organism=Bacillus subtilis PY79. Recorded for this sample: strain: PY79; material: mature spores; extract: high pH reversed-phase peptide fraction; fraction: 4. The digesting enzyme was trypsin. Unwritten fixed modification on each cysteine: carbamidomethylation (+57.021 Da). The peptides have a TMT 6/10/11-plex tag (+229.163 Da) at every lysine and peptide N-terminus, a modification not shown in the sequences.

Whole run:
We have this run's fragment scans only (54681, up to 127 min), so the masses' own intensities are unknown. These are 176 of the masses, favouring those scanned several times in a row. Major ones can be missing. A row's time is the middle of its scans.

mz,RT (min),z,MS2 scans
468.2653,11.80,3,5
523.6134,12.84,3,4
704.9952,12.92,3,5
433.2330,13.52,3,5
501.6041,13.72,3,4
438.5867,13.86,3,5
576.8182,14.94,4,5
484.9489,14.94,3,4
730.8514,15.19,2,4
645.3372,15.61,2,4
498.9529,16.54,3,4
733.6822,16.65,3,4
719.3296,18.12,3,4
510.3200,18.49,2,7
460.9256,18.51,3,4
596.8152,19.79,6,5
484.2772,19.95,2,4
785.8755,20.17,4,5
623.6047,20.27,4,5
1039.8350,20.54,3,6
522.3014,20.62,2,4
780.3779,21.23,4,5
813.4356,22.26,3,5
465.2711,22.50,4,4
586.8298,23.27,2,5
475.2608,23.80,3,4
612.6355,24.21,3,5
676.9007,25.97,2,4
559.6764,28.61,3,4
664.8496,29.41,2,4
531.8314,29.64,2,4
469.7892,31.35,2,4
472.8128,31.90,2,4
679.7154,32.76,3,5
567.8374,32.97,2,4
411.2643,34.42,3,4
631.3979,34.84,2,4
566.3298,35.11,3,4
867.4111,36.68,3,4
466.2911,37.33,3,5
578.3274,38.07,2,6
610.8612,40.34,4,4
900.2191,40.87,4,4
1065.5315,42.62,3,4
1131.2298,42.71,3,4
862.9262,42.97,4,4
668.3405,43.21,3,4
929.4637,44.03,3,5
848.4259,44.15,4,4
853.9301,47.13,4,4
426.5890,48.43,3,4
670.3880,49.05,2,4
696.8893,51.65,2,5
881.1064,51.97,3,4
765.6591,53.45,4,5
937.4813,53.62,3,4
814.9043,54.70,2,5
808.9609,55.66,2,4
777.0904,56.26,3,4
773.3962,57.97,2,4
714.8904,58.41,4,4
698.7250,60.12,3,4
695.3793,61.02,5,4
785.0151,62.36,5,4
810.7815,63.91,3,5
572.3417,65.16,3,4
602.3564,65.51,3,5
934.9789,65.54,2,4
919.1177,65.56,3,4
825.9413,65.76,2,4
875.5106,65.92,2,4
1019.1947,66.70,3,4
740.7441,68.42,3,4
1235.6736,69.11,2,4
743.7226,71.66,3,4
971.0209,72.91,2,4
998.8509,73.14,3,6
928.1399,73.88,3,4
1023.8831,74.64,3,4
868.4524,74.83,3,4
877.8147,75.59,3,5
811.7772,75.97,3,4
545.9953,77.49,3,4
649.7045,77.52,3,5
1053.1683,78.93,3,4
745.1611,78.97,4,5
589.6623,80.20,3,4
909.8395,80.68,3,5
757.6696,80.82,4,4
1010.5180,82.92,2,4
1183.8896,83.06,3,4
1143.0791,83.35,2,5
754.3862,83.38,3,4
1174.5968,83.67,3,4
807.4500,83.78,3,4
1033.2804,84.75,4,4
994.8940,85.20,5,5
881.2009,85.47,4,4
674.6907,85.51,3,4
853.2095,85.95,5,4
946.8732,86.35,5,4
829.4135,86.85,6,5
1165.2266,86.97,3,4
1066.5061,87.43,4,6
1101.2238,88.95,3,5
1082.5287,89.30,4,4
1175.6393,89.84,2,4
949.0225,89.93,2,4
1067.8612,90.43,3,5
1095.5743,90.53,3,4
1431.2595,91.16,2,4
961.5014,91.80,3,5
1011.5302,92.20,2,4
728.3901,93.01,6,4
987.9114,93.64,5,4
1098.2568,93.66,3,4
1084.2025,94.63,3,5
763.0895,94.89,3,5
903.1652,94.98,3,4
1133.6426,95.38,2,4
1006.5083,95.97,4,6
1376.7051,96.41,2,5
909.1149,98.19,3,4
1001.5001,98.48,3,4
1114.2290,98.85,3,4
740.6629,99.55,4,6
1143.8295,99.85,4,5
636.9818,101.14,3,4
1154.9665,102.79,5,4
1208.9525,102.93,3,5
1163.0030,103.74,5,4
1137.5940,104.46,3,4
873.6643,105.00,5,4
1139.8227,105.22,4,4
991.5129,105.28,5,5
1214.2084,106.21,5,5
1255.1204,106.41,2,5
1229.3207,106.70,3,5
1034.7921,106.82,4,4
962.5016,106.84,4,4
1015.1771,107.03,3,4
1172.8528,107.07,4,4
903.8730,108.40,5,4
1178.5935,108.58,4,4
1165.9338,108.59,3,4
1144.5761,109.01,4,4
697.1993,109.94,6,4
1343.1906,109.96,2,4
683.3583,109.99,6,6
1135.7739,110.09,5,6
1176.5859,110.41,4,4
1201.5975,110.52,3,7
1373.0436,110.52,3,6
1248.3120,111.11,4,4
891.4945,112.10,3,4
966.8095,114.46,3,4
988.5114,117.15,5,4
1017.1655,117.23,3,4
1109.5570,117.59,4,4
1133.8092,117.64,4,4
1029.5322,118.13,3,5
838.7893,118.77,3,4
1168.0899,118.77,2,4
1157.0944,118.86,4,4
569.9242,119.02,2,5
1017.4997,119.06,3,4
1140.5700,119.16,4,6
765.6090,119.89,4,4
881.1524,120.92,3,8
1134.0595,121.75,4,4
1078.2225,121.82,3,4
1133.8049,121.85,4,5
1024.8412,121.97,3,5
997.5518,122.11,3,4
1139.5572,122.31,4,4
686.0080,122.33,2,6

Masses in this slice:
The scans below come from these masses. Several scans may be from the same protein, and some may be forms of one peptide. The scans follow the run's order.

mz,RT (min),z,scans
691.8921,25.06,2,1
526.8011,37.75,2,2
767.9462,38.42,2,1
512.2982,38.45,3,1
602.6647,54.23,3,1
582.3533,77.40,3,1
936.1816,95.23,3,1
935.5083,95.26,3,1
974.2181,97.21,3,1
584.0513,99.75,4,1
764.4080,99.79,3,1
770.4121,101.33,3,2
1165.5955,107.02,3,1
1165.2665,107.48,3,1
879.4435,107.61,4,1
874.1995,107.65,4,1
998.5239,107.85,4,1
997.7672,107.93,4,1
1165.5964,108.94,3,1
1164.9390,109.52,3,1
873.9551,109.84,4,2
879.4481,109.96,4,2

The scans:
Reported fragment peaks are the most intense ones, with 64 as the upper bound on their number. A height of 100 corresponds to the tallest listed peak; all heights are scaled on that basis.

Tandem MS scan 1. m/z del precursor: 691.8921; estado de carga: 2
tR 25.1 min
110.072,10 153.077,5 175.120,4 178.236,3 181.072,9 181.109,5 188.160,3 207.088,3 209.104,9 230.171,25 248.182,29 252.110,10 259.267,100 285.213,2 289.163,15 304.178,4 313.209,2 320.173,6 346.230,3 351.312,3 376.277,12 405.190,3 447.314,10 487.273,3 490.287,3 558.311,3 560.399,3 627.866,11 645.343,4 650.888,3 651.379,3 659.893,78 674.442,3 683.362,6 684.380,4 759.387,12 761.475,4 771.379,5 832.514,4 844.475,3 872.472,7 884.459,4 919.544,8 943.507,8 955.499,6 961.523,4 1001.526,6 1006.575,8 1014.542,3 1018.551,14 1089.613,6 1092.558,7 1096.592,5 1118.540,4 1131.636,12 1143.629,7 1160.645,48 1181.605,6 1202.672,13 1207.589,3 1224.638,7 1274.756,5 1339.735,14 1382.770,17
Putative peptide: M[Oxidation]SSASNIAK (90%)
Protein: Polyisoprenyl-teichoic acid--peptidoglycan teichoic acid transferase TagV (tagV, P96499)
Annotation: 230.171 (intact tag); 376.277 (y(1)); 447.314 (y(2)); 487.273 (b(3)-CH4SO); 558.311 (b(4)-CH4SO); 560.399 (y(3)); 645.343 (b(5)-CH4SO); 659.893 (parent-CH4SO 2+); 674.442 (y(4)); 759.387 (b(6)-CH4SO); 761.475 (y(5)); 832.514 (y(6)); 872.472 (b(7)-CH4SO); 919.544 (y(7)); 943.507 (b(8)-CH4SO); 1006.575 (y(8)); 1382.770 (parent)

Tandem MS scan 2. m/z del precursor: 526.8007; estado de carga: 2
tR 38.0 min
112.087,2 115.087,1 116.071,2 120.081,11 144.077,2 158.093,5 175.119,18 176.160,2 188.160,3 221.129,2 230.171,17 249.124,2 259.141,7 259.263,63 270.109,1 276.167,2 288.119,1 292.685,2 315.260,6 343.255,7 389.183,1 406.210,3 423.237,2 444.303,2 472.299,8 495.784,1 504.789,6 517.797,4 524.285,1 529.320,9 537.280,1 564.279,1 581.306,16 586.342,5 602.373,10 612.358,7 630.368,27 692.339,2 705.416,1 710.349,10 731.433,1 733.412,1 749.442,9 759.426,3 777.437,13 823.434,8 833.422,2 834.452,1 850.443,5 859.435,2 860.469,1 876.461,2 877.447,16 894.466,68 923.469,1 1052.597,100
Putative peptide: LEGTFTR (99%)
Protein: Small ribosomal subunit protein uS4 (rpsD, P21466)
Annotation: 112.087 (immonium R-NH3); 120.081 (immonium F); 158.093 (y(1)-NH3); 175.119 (y(1)); 230.171 (intact tag); 259.141 (y(2)-NH3); 270.109 (EGT-H2O internal); 276.167 (y(2)); 288.119 (EGT internal); 315.260 (a(1)); 343.255 (b(1)); 406.210 (y(3)-NH3); 423.237 (y(3)); 444.303 (a(2)); 472.299 (b(2)); 517.797 (parent-H2O 2+); 524.285 (y(4)); 529.320 (b(3)); 564.279 (y(5)-NH3); 581.306 (y(5)); 602.373 (a(4)); 612.358 (b(4)-H2O); 630.368 (b(4)); 692.339 (y(6)-H2O); 710.349 (y(6)); 749.442 (a(5)); 759.426 (b(5)-H2O); 777.437 (b(5)); 860.469 (b(6)-H2O); 1052.597 (parent)

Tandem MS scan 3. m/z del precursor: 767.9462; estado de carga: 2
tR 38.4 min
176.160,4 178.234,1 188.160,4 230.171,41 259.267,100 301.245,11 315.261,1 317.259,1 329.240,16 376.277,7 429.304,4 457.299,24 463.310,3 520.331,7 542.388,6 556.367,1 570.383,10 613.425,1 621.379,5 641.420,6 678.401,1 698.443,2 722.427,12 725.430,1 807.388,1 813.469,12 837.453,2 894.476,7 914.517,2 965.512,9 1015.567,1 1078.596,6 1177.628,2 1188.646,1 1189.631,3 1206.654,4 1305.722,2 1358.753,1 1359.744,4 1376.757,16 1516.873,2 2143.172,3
Putative peptide: VQLAGDTTGSK (99%)
Protein: Polyisoprenyl-teichoic acid--peptidoglycan teichoic acid transferase TagV (tagV, P96499)
Annotation: 230.171 (intact tag); 301.245 (a(1)); 329.240 (b(1)); 376.277 (y(1)); 429.304 (a(2)); 457.299 (b(2)); 463.310 (y(2)); 520.331 (y(3)); 542.388 (a(3)); 570.383 (b(3)); 613.425 (a(4)); 621.379 (y(4)); 641.420 (b(4)); 698.443 (b(5)); 722.427 (y(5)); 813.469 (b(6)); 837.453 (y(6)); 894.476 (y(7)); 914.517 (b(7)); 965.512 (y(8)); 1015.567 (b(8)); 1078.596 (y(9)); 1188.646 (y(10)-H2O); 1189.631 (y(10)-NH3); 1206.654 (y(10))

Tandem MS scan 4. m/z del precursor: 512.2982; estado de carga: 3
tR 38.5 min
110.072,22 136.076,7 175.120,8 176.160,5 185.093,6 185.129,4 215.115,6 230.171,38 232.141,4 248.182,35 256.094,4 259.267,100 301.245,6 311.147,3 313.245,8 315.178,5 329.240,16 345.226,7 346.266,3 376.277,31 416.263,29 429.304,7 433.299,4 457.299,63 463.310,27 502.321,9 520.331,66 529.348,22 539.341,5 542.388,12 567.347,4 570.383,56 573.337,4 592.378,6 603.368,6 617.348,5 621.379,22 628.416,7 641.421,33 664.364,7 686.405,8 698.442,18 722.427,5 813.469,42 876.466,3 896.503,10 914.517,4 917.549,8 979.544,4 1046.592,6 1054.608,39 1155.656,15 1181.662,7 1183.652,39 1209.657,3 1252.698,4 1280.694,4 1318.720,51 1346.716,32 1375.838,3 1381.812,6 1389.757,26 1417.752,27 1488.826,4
Same neutral mass as scan 3, in a different charge state and at about the same time. The peaks in common include scan 3's b(5), b(6), b(7), y(1), y(2), y(3), y(4) and y(5).
Putative peptide: VQLAGDTTGSK (99%)
Protein: Polyisoprenyl-teichoic acid--peptidoglycan teichoic acid transferase TagV (tagV, P96499)
Annotation: 185.129 (LA internal); 230.171 (intact tag); 301.245 (a(1)); 329.240 (b(1)); 376.277 (y(1)); 429.304 (a(2)); 457.299 (b(2)); 463.310 (y(2)); 502.321 (y(3)-H2O); 520.331 (y(3)); 542.388 (a(3)); 570.383 (b(3)); 603.368 (y(4)-H2O); 621.379 (y(4)); 641.421 (b(4)); 698.442 (b(5)); 722.427 (y(5)); 813.469 (b(6)); 876.466 (y(7)-H2O); 896.503 (b(7)-H2O); 914.517 (b(7))
Looks chimeric with: HQSKDEYAVIAIGR, 4+, precursor 512.04. Ions: 175.120 (y(1)); 232.141 (y(2)); 345.226 (y(3)); 416.263 (y(4)); 529.348 (y(5)); 628.416 (y(6)); 1054.608 (b(5)); 1183.652 (b(6)); 1346.716 (b(7)); 1417.752 (b(8))

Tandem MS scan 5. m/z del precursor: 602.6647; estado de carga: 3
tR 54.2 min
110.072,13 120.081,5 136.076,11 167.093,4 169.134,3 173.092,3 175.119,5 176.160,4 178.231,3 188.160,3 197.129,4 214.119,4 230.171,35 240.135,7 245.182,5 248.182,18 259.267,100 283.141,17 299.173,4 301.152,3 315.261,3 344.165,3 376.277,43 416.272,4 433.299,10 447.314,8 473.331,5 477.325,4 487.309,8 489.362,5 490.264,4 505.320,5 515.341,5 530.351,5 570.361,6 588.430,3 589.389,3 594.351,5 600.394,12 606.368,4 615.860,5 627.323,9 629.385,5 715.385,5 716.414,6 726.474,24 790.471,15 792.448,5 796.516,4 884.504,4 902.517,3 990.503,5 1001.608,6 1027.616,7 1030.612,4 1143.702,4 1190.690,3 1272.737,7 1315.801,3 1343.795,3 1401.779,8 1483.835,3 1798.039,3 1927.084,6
Putative peptide: SVVNSVSYIHSLDR selected as M+1 (90%)
Protein: Pyridoxal phosphate homeostasis protein (ylmE, O31727)
Annotation: 110.072 (immonium H); 136.076 (immonium Y); 175.119 (y(1)); 230.171 (intact tag); 416.272 (b(2)); 490.264 (y(4)); 515.341 (b(3)); 627.323 (y(5)); 629.385 (b(4)); 716.414 (b(5)); 884.504 (b(7)-H2O); 902.517 (b(7)); 990.503 (y(8))

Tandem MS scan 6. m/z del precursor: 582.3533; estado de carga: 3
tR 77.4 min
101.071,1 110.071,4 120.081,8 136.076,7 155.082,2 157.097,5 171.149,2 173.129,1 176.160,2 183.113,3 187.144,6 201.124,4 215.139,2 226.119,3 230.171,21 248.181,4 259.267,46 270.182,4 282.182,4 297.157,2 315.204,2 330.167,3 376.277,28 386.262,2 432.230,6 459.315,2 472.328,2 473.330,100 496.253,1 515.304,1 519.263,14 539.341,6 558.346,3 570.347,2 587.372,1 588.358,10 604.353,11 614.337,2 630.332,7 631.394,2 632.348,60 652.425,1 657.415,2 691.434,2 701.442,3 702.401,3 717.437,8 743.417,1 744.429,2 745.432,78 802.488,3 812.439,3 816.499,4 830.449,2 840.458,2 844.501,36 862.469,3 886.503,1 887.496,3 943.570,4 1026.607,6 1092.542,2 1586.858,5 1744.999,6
Putative peptide: SDSLIVVTLDPK (99%)
Protein: Polyisoprenyl-teichoic acid--peptidoglycan teichoic acid transferase TagV (tagV, P96499)
Annotation: 173.129 (SL-CO internal); 183.113 (SL-H2O internal); 187.144 (TL-CO internal); 201.124 (SL internal); 215.139 (TL internal); 230.171 (intact tag); 330.167 (TLD internal); 376.277 (y(1)); 432.230 (b(2)); 473.330 (y(2)); 519.263 (b(3)); 570.347 (y(3)-H2O); 588.358 (y(3)); 604.353 (a(4)); 614.337 (b(4)-H2O); 632.348 (b(4)); 657.415 (y(10) 2+); 701.442 (y(4)); 717.437 (a(5)); 745.432 (b(5)); 802.488 (y(5)); 844.501 (b(6)); 943.570 (b(7)); 1026.607 (b(8)-H2O)

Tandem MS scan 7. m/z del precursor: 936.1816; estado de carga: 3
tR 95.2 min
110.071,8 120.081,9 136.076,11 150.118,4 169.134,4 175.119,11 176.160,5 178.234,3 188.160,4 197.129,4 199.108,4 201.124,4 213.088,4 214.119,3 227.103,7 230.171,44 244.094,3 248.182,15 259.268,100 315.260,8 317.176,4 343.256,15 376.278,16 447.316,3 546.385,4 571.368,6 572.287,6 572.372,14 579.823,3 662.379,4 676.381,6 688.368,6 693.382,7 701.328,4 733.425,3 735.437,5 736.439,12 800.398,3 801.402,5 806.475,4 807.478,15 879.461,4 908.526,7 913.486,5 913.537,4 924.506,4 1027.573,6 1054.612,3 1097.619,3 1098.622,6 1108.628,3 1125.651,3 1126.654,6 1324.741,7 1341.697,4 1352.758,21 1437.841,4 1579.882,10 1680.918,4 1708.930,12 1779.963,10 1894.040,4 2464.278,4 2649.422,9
Putative peptide: LPERSELAPEINEALIVEFYSR selected as M+2 (50%) / LPERSELAPEIN[Deamidated]EALIVEFYSR selected as M+1 (40%)
The 1 Da shift has two readings: isotope or deamidation.
Protein: Small ribosomal subunit protein uS4 (rpsD, P21466)
Annotation (best match): 120.081 (immonium F); 136.076 (immonium Y); 175.119 (y(1)); 230.171 (intact tag); 315.260 (a(1)); 343.256 (b(1)); 572.287 (y(4)); 676.381 (b(10) 2+); 701.328 (y(5)); 800.398 (y(6)); 801.402 (y(6) isotope); 913.486 (y(7)); 924.506 (b(6)-NH3); 1054.612 (b(7)); 1097.619 (y(9)); 1098.622 (y(9) isotope); 1108.628 (b(8)-NH3); 1125.651 (b(8)); 1126.654 (b(8) isotope)

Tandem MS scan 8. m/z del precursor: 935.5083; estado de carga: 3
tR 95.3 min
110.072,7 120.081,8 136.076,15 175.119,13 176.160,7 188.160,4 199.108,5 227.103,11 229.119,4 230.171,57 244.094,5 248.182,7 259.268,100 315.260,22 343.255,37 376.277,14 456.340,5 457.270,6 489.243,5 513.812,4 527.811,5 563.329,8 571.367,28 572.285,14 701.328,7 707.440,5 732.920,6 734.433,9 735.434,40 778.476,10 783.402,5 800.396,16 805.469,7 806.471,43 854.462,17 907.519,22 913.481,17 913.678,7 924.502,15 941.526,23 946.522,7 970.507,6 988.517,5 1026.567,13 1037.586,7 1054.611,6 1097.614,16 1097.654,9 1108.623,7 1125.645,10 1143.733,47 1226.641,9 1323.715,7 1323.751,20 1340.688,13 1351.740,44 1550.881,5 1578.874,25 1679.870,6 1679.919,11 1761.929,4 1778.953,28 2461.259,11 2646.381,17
Putative peptide: LPERSELAPEINEALIVEFYSR (99%)
Protein: Small ribosomal subunit protein uS4 (rpsD, P21466)
Annotation: 120.081 (immonium F); 136.076 (immonium Y); 175.119 (y(1)); 199.108 (PE-CO internal); 227.103 (PE internal); 229.119 (VE internal); 230.171 (intact tag); 244.094 (NE internal); 315.260 (a(1)); 343.255 (b(1)); 527.811 (b(7) 2+); 563.329 (b(8) 2+); 572.285 (y(4)); 701.328 (y(5)); 707.440 (b(4)-H2O); 732.920 (b(11) 2+); 783.402 (y(13)-NH3 2+); 800.396 (y(6)); 854.462 (b(13) 2+); 913.481 (y(7)); 924.502 (b(6)-NH3); 941.526 (b(6)); 946.522 (b(15) 2+); 1026.567 (y(8)); 1037.586 (b(7)-NH3); 1054.611 (b(7)); 1097.654 (a(8)); 1108.623 (b(8)-NH3); 1125.645 (b(8)); 1226.641 (y(10)); 1323.751 (a(10)); 1340.688 (y(11)); 1351.740 (b(10)); 1550.881 (a(12)); 1578.874 (b(12)); 1679.870 (y(14)); 1761.929 (b(14)-NH3); 1778.953 (b(14))

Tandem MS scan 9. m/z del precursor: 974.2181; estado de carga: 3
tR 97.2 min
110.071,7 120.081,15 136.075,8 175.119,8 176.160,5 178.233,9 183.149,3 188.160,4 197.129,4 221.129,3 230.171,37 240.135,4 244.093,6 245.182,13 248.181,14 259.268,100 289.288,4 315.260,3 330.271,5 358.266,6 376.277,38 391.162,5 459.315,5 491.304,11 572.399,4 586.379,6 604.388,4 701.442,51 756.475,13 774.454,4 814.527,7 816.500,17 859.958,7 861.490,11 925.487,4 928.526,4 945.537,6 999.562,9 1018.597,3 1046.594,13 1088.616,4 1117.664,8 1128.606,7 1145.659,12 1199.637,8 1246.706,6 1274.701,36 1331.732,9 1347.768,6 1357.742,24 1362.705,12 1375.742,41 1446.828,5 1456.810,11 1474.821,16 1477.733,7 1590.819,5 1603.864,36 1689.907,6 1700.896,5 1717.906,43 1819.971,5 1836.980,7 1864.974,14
Putative peptide: GGKDETVETVENFLQIPIDK selected as M+1 (98%)
Protein: Polyisoprenyl-teichoic acid--peptidoglycan teichoic acid transferase TagV (tagV, P96499)
Annotation: 120.081 (immonium F); 230.171 (intact tag); 244.093 (EN internal); 358.266 (y(1)-H2O); 376.277 (y(1)); 391.162 (ENF internal); 491.304 (y(2)); 586.379 (y(3)-H2O); 604.388 (y(3)); 701.442 (y(4)); 814.527 (y(5)); 816.500 (b(4)); 945.537 (b(5)); 1018.597 (a(6)); 1046.594 (b(6)); 1117.664 (a(7)); 1145.659 (b(7)); 1246.706 (a(8)); 1274.701 (b(8)); 1357.742 (b(9)-H2O); 1375.742 (b(9)); 1446.828 (a(10)); 1456.810 (b(10)-H2O); 1474.821 (b(10)); 1603.864 (b(11)); 1689.907 (a(12)); 1717.906 (b(12)); 1836.980 (a(13)); 1864.974 (b(13))

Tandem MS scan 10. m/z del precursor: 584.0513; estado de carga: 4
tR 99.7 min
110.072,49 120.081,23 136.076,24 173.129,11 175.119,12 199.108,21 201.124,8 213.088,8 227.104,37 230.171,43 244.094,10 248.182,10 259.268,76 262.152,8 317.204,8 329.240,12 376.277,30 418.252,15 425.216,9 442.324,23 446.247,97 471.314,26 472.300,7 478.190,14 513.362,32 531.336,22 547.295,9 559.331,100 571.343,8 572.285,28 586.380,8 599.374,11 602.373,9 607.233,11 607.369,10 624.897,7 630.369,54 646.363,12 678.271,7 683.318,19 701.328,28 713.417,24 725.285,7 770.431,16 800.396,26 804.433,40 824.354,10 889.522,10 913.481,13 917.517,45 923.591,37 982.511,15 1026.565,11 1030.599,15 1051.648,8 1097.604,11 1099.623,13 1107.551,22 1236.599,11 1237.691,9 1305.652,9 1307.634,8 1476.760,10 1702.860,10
Against scan 8, this peptide measures about 471.33 Da lighter. Shared peaks include that scan's y(1), y(4), y(5), y(6), y(7) and y(8). Shifted by that mass: that scan's b(12) to 1107.551 (b(8) here), b(14) to 1307.634 (b(10) here).
Putative peptide: SELAPEINEALIVEFYSR with an aluminium ion in place of three protons (+23.958 Da); the site is not settled (90%)
Protein: Small ribosomal subunit protein uS4 (rpsD, P21466)
Annotation: 120.081 (immonium F); 136.076 (immonium Y); 175.119 (y(1)); 230.171 (intact tag); 244.094 (NE internal); 262.152 (y(2)); 317.204 (b(1)); 418.252 (a(2)); 425.216 (y(3)); 446.247 (b(2)); 478.190 (PE[Cation:Al]IN internal); 531.336 (a(3)); 559.331 (b(3)); 572.285 (y(4)); 602.373 (a(4)); 607.233 (PE[Cation:Al]INE internal); 630.369 (b(4)); 678.271 (PE[Cation:Al]INEA internal); 683.318 (y(5)-H2O); 701.328 (y(5)); 800.396 (y(6)); 913.481 (y(7)); 1026.565 (y(8)); 1097.604 (y(9)); 1107.551 (b(8)); 1236.599 (b(9)); 1307.634 (b(10))

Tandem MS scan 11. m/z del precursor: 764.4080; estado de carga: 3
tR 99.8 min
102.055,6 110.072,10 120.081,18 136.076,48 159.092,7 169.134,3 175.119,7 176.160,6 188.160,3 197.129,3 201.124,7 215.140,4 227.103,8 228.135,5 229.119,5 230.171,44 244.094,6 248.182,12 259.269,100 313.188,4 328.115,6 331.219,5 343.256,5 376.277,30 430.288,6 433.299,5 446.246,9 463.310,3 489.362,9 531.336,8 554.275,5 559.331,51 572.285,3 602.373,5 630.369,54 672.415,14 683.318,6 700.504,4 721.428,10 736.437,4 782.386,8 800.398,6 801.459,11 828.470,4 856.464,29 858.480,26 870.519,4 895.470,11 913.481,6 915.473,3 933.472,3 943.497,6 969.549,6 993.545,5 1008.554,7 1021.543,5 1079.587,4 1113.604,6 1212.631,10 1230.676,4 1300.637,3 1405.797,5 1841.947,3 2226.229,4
Putative peptide: no confident match

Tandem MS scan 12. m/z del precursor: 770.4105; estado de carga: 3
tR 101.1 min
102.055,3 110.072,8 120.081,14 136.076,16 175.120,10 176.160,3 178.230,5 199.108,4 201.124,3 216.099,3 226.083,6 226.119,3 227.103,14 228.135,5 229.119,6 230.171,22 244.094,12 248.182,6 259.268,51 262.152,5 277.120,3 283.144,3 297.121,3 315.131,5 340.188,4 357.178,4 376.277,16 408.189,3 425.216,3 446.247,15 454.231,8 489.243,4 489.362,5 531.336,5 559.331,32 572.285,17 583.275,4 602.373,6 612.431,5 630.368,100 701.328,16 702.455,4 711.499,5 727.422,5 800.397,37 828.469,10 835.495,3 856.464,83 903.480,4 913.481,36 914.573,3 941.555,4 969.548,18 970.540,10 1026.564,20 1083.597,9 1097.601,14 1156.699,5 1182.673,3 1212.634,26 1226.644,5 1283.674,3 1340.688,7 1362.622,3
Against scan 10, the neutral mass is about 23.97 Da lighter. Recurring here: that scan's y(2), y(3), y(4), y(5), y(6), y(7), y(8) and y(9). Shifted by that mass: scan 10's b(8) to 1083.597, b(9) to 1212.634, b(10) to 1283.674.
Putative peptide: SELAPEINEALIVEFYSR (99%)
Protein: Small ribosomal subunit protein uS4 (rpsD, P21466)
Annotation: 102.055 (immonium E); 120.081 (immonium F); 136.076 (immonium Y); 175.120 (y(1)); 199.108 (PE-CO internal); 201.124 (VE-CO internal); 216.099 (NE-CO internal); 226.083 (NE-H2O internal); 227.103 (PE internal); 228.135 (IN internal); 229.119 (VE internal); 230.171 (intact tag); 244.094 (NE internal); 262.152 (y(2)); 277.120 (EF internal); 297.121 (NEA-H2O internal); 315.131 (NEA internal); 340.188 (PEI internal); 357.178 (EIN internal); 408.189 (y(3)-NH3); 425.216 (y(3)); 446.247 (b(2)); 454.231 (PEIN internal); 531.336 (a(3)); 559.331 (b(3)); 572.285 (y(4)); 583.275 (PEINE internal); 602.373 (a(4)); 630.368 (b(4)); 701.328 (y(5)); 727.422 (b(5)); 800.397 (y(6)); 828.469 (a(6)); 856.464 (b(6)); 913.481 (y(7)); 941.555 (a(7)); 969.548 (b(7)); 1026.564 (y(8)); 1083.597 (b(8)); 1097.601 (y(9)); 1212.634 (b(9)); 1226.644 (y(10)); 1283.674 (b(10)); 1340.688 (y(11))

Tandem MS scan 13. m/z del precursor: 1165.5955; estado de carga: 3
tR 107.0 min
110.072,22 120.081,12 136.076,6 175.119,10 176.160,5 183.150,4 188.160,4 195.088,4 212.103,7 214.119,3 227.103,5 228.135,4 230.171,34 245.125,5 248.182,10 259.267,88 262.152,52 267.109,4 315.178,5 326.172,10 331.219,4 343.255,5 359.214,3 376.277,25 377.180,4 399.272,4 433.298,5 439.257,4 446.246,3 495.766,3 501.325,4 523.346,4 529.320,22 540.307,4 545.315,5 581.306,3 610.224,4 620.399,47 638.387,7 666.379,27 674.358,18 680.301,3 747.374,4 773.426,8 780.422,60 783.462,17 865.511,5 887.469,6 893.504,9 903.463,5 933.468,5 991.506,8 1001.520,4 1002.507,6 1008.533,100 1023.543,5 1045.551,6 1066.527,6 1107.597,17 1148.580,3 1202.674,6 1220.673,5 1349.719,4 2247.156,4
Putative peptide: ESVEVNNFVPEYLTFDAEKLEGTFTR selected as M+2 (75%) / ESVEVNN[Deamidated]FVPEYLTFDAEKLEGTFTR selected as M+1 (15%)
The 1 Da shift has two readings: isotope or deamidation.
Protein: Small ribosomal subunit protein uS4 (rpsD, P21466)
Annotation (best match): 120.081 (immonium F); 136.076 (immonium Y); 175.119 (y(1)); 230.171 (intact tag); 331.219 (a(1)); 359.214 (b(1)); 446.246 (b(2)); 545.315 (b(3)); 581.306 (y(5)); 674.358 (b(4)); 773.426 (b(5)); 887.469 (b(6)); 1001.520 (b(7)); 1148.580 (b(8))

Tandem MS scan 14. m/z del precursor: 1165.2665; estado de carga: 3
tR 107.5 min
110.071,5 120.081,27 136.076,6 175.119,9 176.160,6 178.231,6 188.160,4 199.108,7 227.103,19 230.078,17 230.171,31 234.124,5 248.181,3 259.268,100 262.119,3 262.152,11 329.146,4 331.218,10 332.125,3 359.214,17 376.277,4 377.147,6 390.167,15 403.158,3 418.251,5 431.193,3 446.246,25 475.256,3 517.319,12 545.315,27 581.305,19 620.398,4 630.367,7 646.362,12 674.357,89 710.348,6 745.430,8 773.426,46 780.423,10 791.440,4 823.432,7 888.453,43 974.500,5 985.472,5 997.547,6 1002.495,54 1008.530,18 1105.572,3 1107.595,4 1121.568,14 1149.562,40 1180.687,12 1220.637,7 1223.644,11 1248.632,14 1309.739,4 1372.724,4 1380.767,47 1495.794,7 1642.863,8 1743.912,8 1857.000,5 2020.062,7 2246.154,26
Relative to scan 2, this peptide measures about 2441.19 Da heavier. Shared peaks include scan 2's y(1), y(5) and y(6).
Putative peptide: ESVEVN[Deamidated]NFVPEYLTFDAEKLEGTFTR (98%)
Protein: Small ribosomal subunit protein uS4 (rpsD, P21466)
Annotation: 120.081 (immonium F); 136.076 (immonium Y); 175.119 (y(1)); 199.108 (PE-CO internal); 227.103 (PE internal); 230.078 (N[Deamidated]N internal); 230.171 (intact tag); 234.124 (NF-CO internal); 262.119 (NF internal); 329.146 (VN[Deamidated]N internal); 331.218 (a(1)); 359.214 (b(1)); 377.147 (N[Deamidated]NF internal); 390.167 (PEY internal); 418.251 (a(2)); 446.246 (b(2)); 517.319 (a(3)); 545.315 (b(3)); 581.305 (y(5)); 646.362 (y(9)-H2O 2+); 674.357 (b(4)); 710.348 (y(6)); 745.430 (a(5)); 773.426 (b(5)); 823.432 (y(7)); 888.453 (b(6)); 974.500 (a(7)); 985.472 (b(7)-NH3); 1002.495 (b(7)); 1121.568 (a(8)); 1149.562 (b(8)); 1180.687 (y(8)); 1220.637 (a(9)); 1248.632 (b(9)); 1309.739 (y(9)); 1380.767 (y(10)); 1495.794 (y(11)); 1642.863 (y(12)); 1743.912 (y(13)); 1857.000 (y(14)); 2020.062 (y(15)); 2246.154 (y(17))

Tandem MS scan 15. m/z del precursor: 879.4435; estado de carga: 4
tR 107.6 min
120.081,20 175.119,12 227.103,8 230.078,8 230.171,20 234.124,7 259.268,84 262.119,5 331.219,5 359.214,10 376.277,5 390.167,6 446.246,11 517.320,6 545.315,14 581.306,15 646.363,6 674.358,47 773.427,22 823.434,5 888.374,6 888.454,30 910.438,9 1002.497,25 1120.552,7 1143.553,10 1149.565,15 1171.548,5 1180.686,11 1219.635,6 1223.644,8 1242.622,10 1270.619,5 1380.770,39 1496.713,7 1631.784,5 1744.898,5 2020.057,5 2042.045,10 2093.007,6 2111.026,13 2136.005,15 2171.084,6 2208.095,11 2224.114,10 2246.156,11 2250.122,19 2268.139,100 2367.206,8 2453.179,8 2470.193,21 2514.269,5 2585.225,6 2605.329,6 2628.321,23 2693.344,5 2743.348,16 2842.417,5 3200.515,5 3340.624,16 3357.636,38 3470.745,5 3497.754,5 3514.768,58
Relative to scan 14, the neutral mass is about 20.97 Da heavier. Recurring here: that scan's b(4), b(5), y(1), y(5), y(7), y(8), y(10) and y(15).
Putative peptide: ESVEVNNFVPEYLTFDAEKLEGTFTR + a sodium ion in place of a proton (+21.982 Da) (site open) (90%)
Protein: Small ribosomal subunit protein uS4 (rpsD, P21466)
Annotation: 120.081 (immonium F); 175.119 (y(1)); 230.171 (intact tag); 234.124 (NF-CO internal); 262.119 (NF internal); 331.219 (a(1)); 359.214 (b(1)); 446.246 (b(2)); 517.320 (a(3)); 545.315 (b(3)); 581.306 (y(5)); 646.363 (y(9)-H2O 2+); 674.358 (b(4)); 773.427 (b(5)); 823.434 (y(7)); 1180.686 (y(8)); 1380.770 (y(10)); 2020.057 (y(15)); 2171.084 (y(16)); 2250.122 (y(17)-H2O); 2268.139 (y(17)); 2367.206 (y(18)); 2514.269 (y(19)); 2628.321 (y(20)); 3514.768 (parent)

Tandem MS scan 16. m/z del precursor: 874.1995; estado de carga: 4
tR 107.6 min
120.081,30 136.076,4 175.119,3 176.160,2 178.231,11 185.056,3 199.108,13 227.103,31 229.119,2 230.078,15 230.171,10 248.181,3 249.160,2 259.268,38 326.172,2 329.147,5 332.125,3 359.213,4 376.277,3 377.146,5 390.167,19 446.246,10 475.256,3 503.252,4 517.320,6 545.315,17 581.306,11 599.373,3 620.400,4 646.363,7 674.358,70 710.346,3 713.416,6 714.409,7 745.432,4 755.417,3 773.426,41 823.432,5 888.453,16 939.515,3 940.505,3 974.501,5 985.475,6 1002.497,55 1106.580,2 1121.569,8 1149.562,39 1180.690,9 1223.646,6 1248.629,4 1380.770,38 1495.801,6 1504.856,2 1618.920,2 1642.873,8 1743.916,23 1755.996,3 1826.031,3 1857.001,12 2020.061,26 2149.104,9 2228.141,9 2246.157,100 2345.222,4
The same neutral mass as scan 14, at another charge and at about the same time. The peaks in common include scan 14's y(8), y(10), y(11), y(12), y(13), y(14), y(15) and y(17).
Putative peptide: ESVEVN[Deamidated]NFVPEYLTFDAEKLEGTFTR (95%)
Protein: Small ribosomal subunit protein uS4 (rpsD, P21466)
Annotation: 120.081 (immonium F); 136.076 (immonium Y); 175.119 (y(1)); 199.108 (PE-CO internal); 227.103 (PE internal); 229.119 (VE internal); 230.078 (N[Deamidated]N internal); 230.171 (intact tag); 326.172 (VPE internal); 329.147 (VN[Deamidated]N internal); 359.213 (b(1)); 377.146 (N[Deamidated]NF internal); 390.167 (PEY internal); 446.246 (b(2)); 503.252 (PEYL internal); 517.320 (a(3)); 545.315 (b(3)); 581.306 (y(5)); 646.363 (y(9)-H2O 2+); 674.358 (b(4)); 710.346 (y(6)); 745.432 (a(5)); 755.417 (b(5)-H2O); 773.426 (b(5)); 823.432 (y(7)); 888.453 (b(6)); 974.501 (a(7)); 985.475 (b(7)-NH3); 1002.497 (b(7)); 1121.569 (a(8)); 1149.562 (b(8)); 1180.690 (y(8)); 1248.629 (b(9)); 1380.770 (y(10)); 1495.801 (y(11)); 1642.873 (y(12)); 1743.916 (y(13)); 1857.001 (y(14)); 2020.061 (y(15)); 2149.104 (y(16)); 2228.141 (y(17)-H2O); 2246.157 (y(17)); 2345.222 (y(18))

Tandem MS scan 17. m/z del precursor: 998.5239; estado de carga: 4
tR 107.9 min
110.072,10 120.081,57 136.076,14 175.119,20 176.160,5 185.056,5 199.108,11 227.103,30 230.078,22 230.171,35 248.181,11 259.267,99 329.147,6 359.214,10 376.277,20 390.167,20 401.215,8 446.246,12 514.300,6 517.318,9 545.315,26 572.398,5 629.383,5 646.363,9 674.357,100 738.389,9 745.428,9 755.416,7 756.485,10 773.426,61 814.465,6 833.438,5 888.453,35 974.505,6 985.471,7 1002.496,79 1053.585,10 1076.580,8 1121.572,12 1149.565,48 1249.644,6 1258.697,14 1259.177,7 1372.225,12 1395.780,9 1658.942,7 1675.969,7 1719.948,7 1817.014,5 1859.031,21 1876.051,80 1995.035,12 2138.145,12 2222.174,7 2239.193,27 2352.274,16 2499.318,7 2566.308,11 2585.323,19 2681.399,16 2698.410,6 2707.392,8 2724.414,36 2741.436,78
Putative peptide: ESVEVN[Deamidated]NFVPEYLTFDAEKLEGTFTRLPER selected as M+2 (85%)
Protein: Small ribosomal subunit protein uS4 (rpsD, P21466)
Annotation: 120.081 (immonium F); 136.076 (immonium Y); 175.119 (y(1)); 199.108 (PE-CO internal); 227.103 (PE internal); 230.078 (N[Deamidated]N internal); 230.171 (intact tag); 329.147 (VN[Deamidated]N internal); 359.214 (b(1)); 390.167 (PEY internal); 401.215 (y(3)); 446.246 (b(2)); 514.300 (y(4)); 517.318 (a(3)); 545.315 (b(3)); 646.363 (a(4)); 674.357 (b(4)); 745.428 (a(5)); 755.416 (b(5)-H2O); 773.426 (b(5)); 888.453 (b(6)); 974.505 (a(7)); 985.471 (b(7)-NH3); 1002.496 (b(7)); 1076.580 (y(9)); 1121.572 (a(8)); 1149.565 (b(8)); 1658.942 (y(12)-NH3); 1675.969 (y(12)); 1859.031 (y(14)-NH3); 1876.051 (y(14)); 1995.035 (parent 2+); 2138.145 (y(16)); 2222.174 (y(17)-NH3); 2239.193 (y(17)); 2352.274 (y(18)); 2724.414 (y(21)-NH3); 2741.436 (y(21))

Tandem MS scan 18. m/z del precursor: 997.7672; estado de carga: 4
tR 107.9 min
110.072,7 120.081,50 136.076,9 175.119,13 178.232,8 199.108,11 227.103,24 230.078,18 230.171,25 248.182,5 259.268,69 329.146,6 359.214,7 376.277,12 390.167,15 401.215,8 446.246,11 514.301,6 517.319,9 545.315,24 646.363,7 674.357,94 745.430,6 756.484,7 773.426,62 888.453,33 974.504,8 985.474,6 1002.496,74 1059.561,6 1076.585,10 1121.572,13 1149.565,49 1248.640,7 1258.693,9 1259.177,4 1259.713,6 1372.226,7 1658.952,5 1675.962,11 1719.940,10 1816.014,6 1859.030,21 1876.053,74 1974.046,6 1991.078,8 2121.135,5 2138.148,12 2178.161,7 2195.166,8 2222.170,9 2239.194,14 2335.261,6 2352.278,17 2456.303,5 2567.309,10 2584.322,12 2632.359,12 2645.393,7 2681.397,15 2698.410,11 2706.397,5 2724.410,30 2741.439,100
Relative to scan 15, the neutral mass is about 473.29 Da heavier. Recurring here: that scan's b(1), b(2), b(3), b(4), b(5) and y(1). Shifted by that mass: that scan's y(17) to 2741.439 (y(21) here).
Putative peptide: ESVEVNNFVPEYLTFDAEKLEGTFTRLPER (90%)
Protein: Small ribosomal subunit protein uS4 (rpsD, P21466)
Annotation: 120.081 (immonium F); 136.076 (immonium Y); 175.119 (y(1)); 199.108 (PE-CO internal); 227.103 (PE internal); 230.171 (intact tag); 359.214 (b(1)); 390.167 (PEY internal); 401.215 (y(3)); 446.246 (b(2)); 514.301 (y(4)); 517.319 (a(3)); 545.315 (b(3)); 646.363 (a(4)); 674.357 (b(4)); 745.430 (a(5)); 773.426 (b(5)); 1059.561 (y(9)-NH3); 1076.585 (y(9)); 1658.952 (y(12)-NH3); 1675.962 (y(12)); 1859.030 (y(14)-NH3); 1876.053 (y(14)); 1974.046 (y(15)-NH3); 1991.078 (y(15)); 2121.135 (y(16)-NH3); 2138.148 (y(16)); 2222.170 (y(17)-NH3); 2239.194 (y(17)); 2335.261 (y(18)-NH3); 2352.278 (y(18)); 2724.410 (y(21)-NH3); 2741.439 (y(21))

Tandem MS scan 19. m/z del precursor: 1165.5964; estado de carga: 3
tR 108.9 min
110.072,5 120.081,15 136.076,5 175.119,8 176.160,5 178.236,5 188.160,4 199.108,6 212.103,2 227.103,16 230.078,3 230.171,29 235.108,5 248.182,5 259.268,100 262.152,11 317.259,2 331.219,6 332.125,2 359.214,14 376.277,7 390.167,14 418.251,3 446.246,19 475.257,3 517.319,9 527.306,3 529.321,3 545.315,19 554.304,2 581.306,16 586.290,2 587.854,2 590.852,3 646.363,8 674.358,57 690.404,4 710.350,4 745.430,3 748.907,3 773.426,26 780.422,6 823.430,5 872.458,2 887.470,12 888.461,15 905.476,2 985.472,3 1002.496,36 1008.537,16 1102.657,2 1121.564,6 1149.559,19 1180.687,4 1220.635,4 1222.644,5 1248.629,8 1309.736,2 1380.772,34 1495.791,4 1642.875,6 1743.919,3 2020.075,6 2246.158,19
Putative peptide: ESVEVNN[Deamidated]FVPEYLTFDAEKLEGTFTR selected as M+1 (75%) / ESVEVN[Deamidated]NFVPEYLTFDAEKLEGTFTR selected as M+1 (15%)
Protein: Small ribosomal subunit protein uS4 (rpsD, P21466)
Annotation (best match): 120.081 (immonium F); 136.076 (immonium Y); 175.119 (y(1)); 199.108 (PE-CO internal); 227.103 (PE internal); 230.078 (NN[Deamidated] internal); 230.171 (intact tag); 331.219 (a(1)); 359.214 (b(1)); 390.167 (PEY internal); 418.251 (a(2)); 446.246 (b(2)); 517.319 (a(3)); 527.306 (b(3)-H2O); 545.315 (b(3)); 581.306 (y(5)); 590.852 (y(8) 2+); 646.363 (y(9)-H2O 2+); 674.358 (b(4)); 710.350 (y(6)); 745.430 (a(5)); 773.426 (b(5)); 823.430 (y(7)); 872.458 (y(13) 2+); 887.470 (b(6)); 985.472 (b(7)-NH3); 1002.496 (b(7)); 1121.564 (a(8)); 1149.559 (b(8)); 1180.687 (y(8)); 1220.635 (a(9)); 1248.629 (b(9)); 1309.736 (y(9)); 1380.772 (y(10)); 1495.791 (y(11)); 1642.875 (y(12)); 1743.919 (y(13)); 2020.075 (y(15)); 2246.158 (y(17))

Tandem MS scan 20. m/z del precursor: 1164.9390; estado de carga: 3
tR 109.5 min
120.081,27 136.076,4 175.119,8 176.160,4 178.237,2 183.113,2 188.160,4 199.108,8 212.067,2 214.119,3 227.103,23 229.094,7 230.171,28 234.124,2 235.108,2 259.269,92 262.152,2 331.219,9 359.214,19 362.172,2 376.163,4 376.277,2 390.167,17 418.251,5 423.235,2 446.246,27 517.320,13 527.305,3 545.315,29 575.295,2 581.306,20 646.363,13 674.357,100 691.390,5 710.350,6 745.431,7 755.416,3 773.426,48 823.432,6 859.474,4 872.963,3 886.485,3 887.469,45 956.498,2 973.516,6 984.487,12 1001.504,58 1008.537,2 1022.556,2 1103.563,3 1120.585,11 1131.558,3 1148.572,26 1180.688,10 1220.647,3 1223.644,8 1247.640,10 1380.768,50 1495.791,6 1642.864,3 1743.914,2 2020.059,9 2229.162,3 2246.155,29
Compared with scan 16, this peptide measures about 0.97 Da lighter. Shared peaks include that scan's y(7), y(8), y(10), y(11), y(12), y(13), y(15) and y(17). Shifted by that mass: that scan's b(6) to 887.469, b(7) to 1001.504, b(8) to 1148.572, b(9) to 1247.640.
Putative peptide: ESVEVNNFVPEYLTFDAEKLEGTFTR (99%)
Protein: Small ribosomal subunit protein uS4 (rpsD, P21466)
Annotation: 120.081 (immonium F); 136.076 (immonium Y); 175.119 (y(1)); 199.108 (PE-CO internal); 214.119 (VN internal); 227.103 (PE internal); 229.094 (NN internal); 230.171 (intact tag); 331.219 (a(1)); 359.214 (b(1)); 376.163 (NNF internal); 390.167 (PEY internal); 418.251 (a(2)); 423.235 (y(3)); 446.246 (b(2)); 517.320 (a(3)); 527.305 (b(3)-H2O); 545.315 (b(3)); 581.306 (y(5)); 646.363 (y(9)-H2O 2+); 674.357 (b(4)); 710.350 (y(6)); 745.431 (a(5)); 755.416 (b(5)-H2O); 773.426 (b(5)); 823.432 (y(7)); 859.474 (a(6)); 887.469 (b(6)); 973.516 (a(7)); 984.487 (b(7)-NH3); 1001.504 (b(7)); 1120.585 (a(8)); 1131.558 (b(8)-NH3); 1148.572 (b(8)); 1180.688 (y(8)); 1247.640 (b(9)); 1380.768 (y(10)); 1495.791 (y(11)); 1642.864 (y(12)); 1743.914 (y(13)); 2020.059 (y(15)); 2246.155 (y(17))

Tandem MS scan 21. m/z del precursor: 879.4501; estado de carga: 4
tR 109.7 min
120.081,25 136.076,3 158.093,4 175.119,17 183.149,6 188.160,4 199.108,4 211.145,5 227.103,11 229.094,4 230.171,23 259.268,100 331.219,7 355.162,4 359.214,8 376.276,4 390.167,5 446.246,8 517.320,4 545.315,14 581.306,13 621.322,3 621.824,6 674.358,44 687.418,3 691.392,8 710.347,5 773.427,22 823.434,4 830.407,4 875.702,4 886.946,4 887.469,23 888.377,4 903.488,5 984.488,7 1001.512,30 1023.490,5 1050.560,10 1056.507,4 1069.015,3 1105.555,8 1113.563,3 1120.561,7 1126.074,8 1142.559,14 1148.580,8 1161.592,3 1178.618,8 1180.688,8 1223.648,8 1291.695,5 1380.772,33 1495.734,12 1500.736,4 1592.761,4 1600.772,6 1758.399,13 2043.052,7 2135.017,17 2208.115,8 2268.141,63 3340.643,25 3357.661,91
The same precursor as scan 15, but 2 min later. Shared peaks include scan 15's b(4), b(5), y(1), y(5), y(7), y(8), y(10) and y(17).
Putative peptide: ESVEVNNFVPEYLTFDAEKLEGTFTR with a sodium ion in place of a proton (+21.982 Da); the site is not settled (90%)
Protein: Small ribosomal subunit protein uS4 (rpsD, P21466)
Annotation: 120.081 (immonium F); 136.076 (immonium Y); 158.093 (y(1)-NH3); 175.119 (y(1)); 229.094 (NN internal); 230.171 (intact tag); 331.219 (a(1)); 359.214 (b(1)); 446.246 (b(2)); 517.320 (a(3)); 545.315 (b(3)); 581.306 (y(5)); 674.358 (b(4)); 710.347 (y(6)); 773.427 (b(5)); 823.434 (y(7)); 887.469 (b(6)); 984.488 (b(7)-NH3); 1001.512 (b(7)); 1148.580 (b(8)); 1180.688 (y(8)); 1380.772 (y(10)); 1495.734 (b(11)); 2135.017 (b(16)); 2268.141 (y(17))

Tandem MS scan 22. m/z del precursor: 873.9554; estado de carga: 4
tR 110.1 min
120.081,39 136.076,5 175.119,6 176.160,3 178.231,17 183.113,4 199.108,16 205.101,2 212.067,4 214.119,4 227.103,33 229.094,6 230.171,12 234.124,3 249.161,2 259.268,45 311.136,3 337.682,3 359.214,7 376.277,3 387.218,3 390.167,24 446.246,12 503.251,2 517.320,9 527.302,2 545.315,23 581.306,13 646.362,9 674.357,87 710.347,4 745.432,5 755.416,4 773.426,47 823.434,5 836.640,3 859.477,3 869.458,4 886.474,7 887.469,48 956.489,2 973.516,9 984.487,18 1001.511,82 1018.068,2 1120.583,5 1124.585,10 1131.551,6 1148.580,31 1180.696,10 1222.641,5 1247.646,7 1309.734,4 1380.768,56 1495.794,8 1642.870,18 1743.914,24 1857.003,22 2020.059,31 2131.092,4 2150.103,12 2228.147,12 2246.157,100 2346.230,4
Same neutral mass as scan 20, at another charge. Recurring here: that scan's y(7), y(8), y(10), y(11), y(12), y(13), y(15) and y(17).
Putative peptide: ESVEVNNFVPEYLTFDAEKLEGTFTR (99%)
Protein: Small ribosomal subunit protein uS4 (rpsD, P21466)
Annotation: 120.081 (immonium F); 136.076 (immonium Y); 175.119 (y(1)); 199.108 (PE-CO internal); 214.119 (VN internal); 227.103 (PE internal); 229.094 (NN internal); 230.171 (intact tag); 359.214 (b(1)); 390.167 (PEY internal); 446.246 (b(2)); 503.251 (PEYL internal); 517.320 (a(3)); 527.302 (b(3)-H2O); 545.315 (b(3)); 581.306 (y(5)); 646.362 (y(9)-H2O 2+); 674.357 (b(4)); 710.347 (y(6)); 745.432 (a(5)); 755.416 (b(5)-H2O); 773.426 (b(5)); 823.434 (y(7)); 859.477 (a(6)); 869.458 (y(20) 3+); 887.469 (b(6)); 973.516 (a(7)); 984.487 (b(7)-NH3); 1001.511 (b(7)); 1120.583 (a(8)); 1131.551 (b(8)-NH3); 1148.580 (b(8)); 1180.696 (y(8)); 1247.646 (b(9)); 1309.734 (y(9)); 1380.768 (y(10)); 1495.794 (y(11)); 1642.870 (y(12)); 1743.914 (y(13)); 1857.003 (y(14)); 2020.059 (y(15)); 2131.092 (y(16)-H2O); 2228.147 (y(17)-H2O); 2246.157 (y(17))

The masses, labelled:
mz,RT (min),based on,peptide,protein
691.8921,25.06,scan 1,M[Oxidation]SSASNIAK,tagV
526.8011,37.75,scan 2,LEGTFTR,rpsD
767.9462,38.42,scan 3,VQLAGDTTGSK,tagV
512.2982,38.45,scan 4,VQLAGDTTGSK,tagV
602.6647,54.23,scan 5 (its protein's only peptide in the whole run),SVVNSVSYIHSLDR selected as M+1,ylmE (rests on one peptide)
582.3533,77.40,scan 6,SDSLIVVTLDPK,tagV
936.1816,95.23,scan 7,LPERSELAPEINEALIVEFYSR selected as M+2 (uncertain),rpsD
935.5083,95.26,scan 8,LPERSELAPEINEALIVEFYSR,rpsD
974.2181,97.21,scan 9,GGKDETVETVENFLQIPIDK selected as M+1,tagV
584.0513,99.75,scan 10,SELAPEINEALIVEFYSR with an aluminium ion in place of three protons (+23.958 Da); the site is not settled,rpsD
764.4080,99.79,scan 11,no label,-
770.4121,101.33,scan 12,SELAPEINEALIVEFYSR,rpsD
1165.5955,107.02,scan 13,ESVEVNNFVPEYLTFDAEKLEGTFTR selected as M+2 (uncertain),rpsD
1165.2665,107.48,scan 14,ESVEVN[Deamidated]NFVPEYLTFDAEKLEGTFTR,rpsD
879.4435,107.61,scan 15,ESVEVNNFVPEYLTFDAEKLEGTFTR with a sodium ion in place of a proton (+21.982 Da) (unlocalised),rpsD
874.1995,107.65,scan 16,ESVEVN[Deamidated]NFVPEYLTFDAEKLEGTFTR,rpsD
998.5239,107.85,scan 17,ESVEVN[Deamidated]NFVPEYLTFDAEKLEGTFTRLPER selected as M+2,rpsD
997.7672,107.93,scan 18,ESVEVNNFVPEYLTFDAEKLEGTFTRLPER,rpsD
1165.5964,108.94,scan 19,ESVEVNN[Deamidated]FVPEYLTFDAEKLEGTFTR selected as M+1 (uncertain),rpsD
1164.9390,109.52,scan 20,ESVEVNNFVPEYLTFDAEKLEGTFTR,rpsD
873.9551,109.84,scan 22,ESVEVNNFVPEYLTFDAEKLEGTFTR,rpsD
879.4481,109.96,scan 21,ESVEVNNFVPEYLTFDAEKLEGTFTR with a sodium ion in place of a proton (+21.982 Da); the site is not settled,rpsD

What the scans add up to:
- Scans 1, 3, 4, 6 and 9: 4 peptides of Polyisoprenyl-teichoic acid--peptidoglycan teichoic acid transferase TagV (tagV, P96499). These scans cover residues 96-107, 122-132, 142-161 and 246-254 of its 391 residues.
- Scans 2, 7, 8, 10, 12, 13, 14, 15, 16, 17, 18, 19, 20, 21 and 22: 5 peptides of Small ribosomal subunit protein uS4 (rpsD, P21466). These scans cover residues 153-200 of its 200 residues.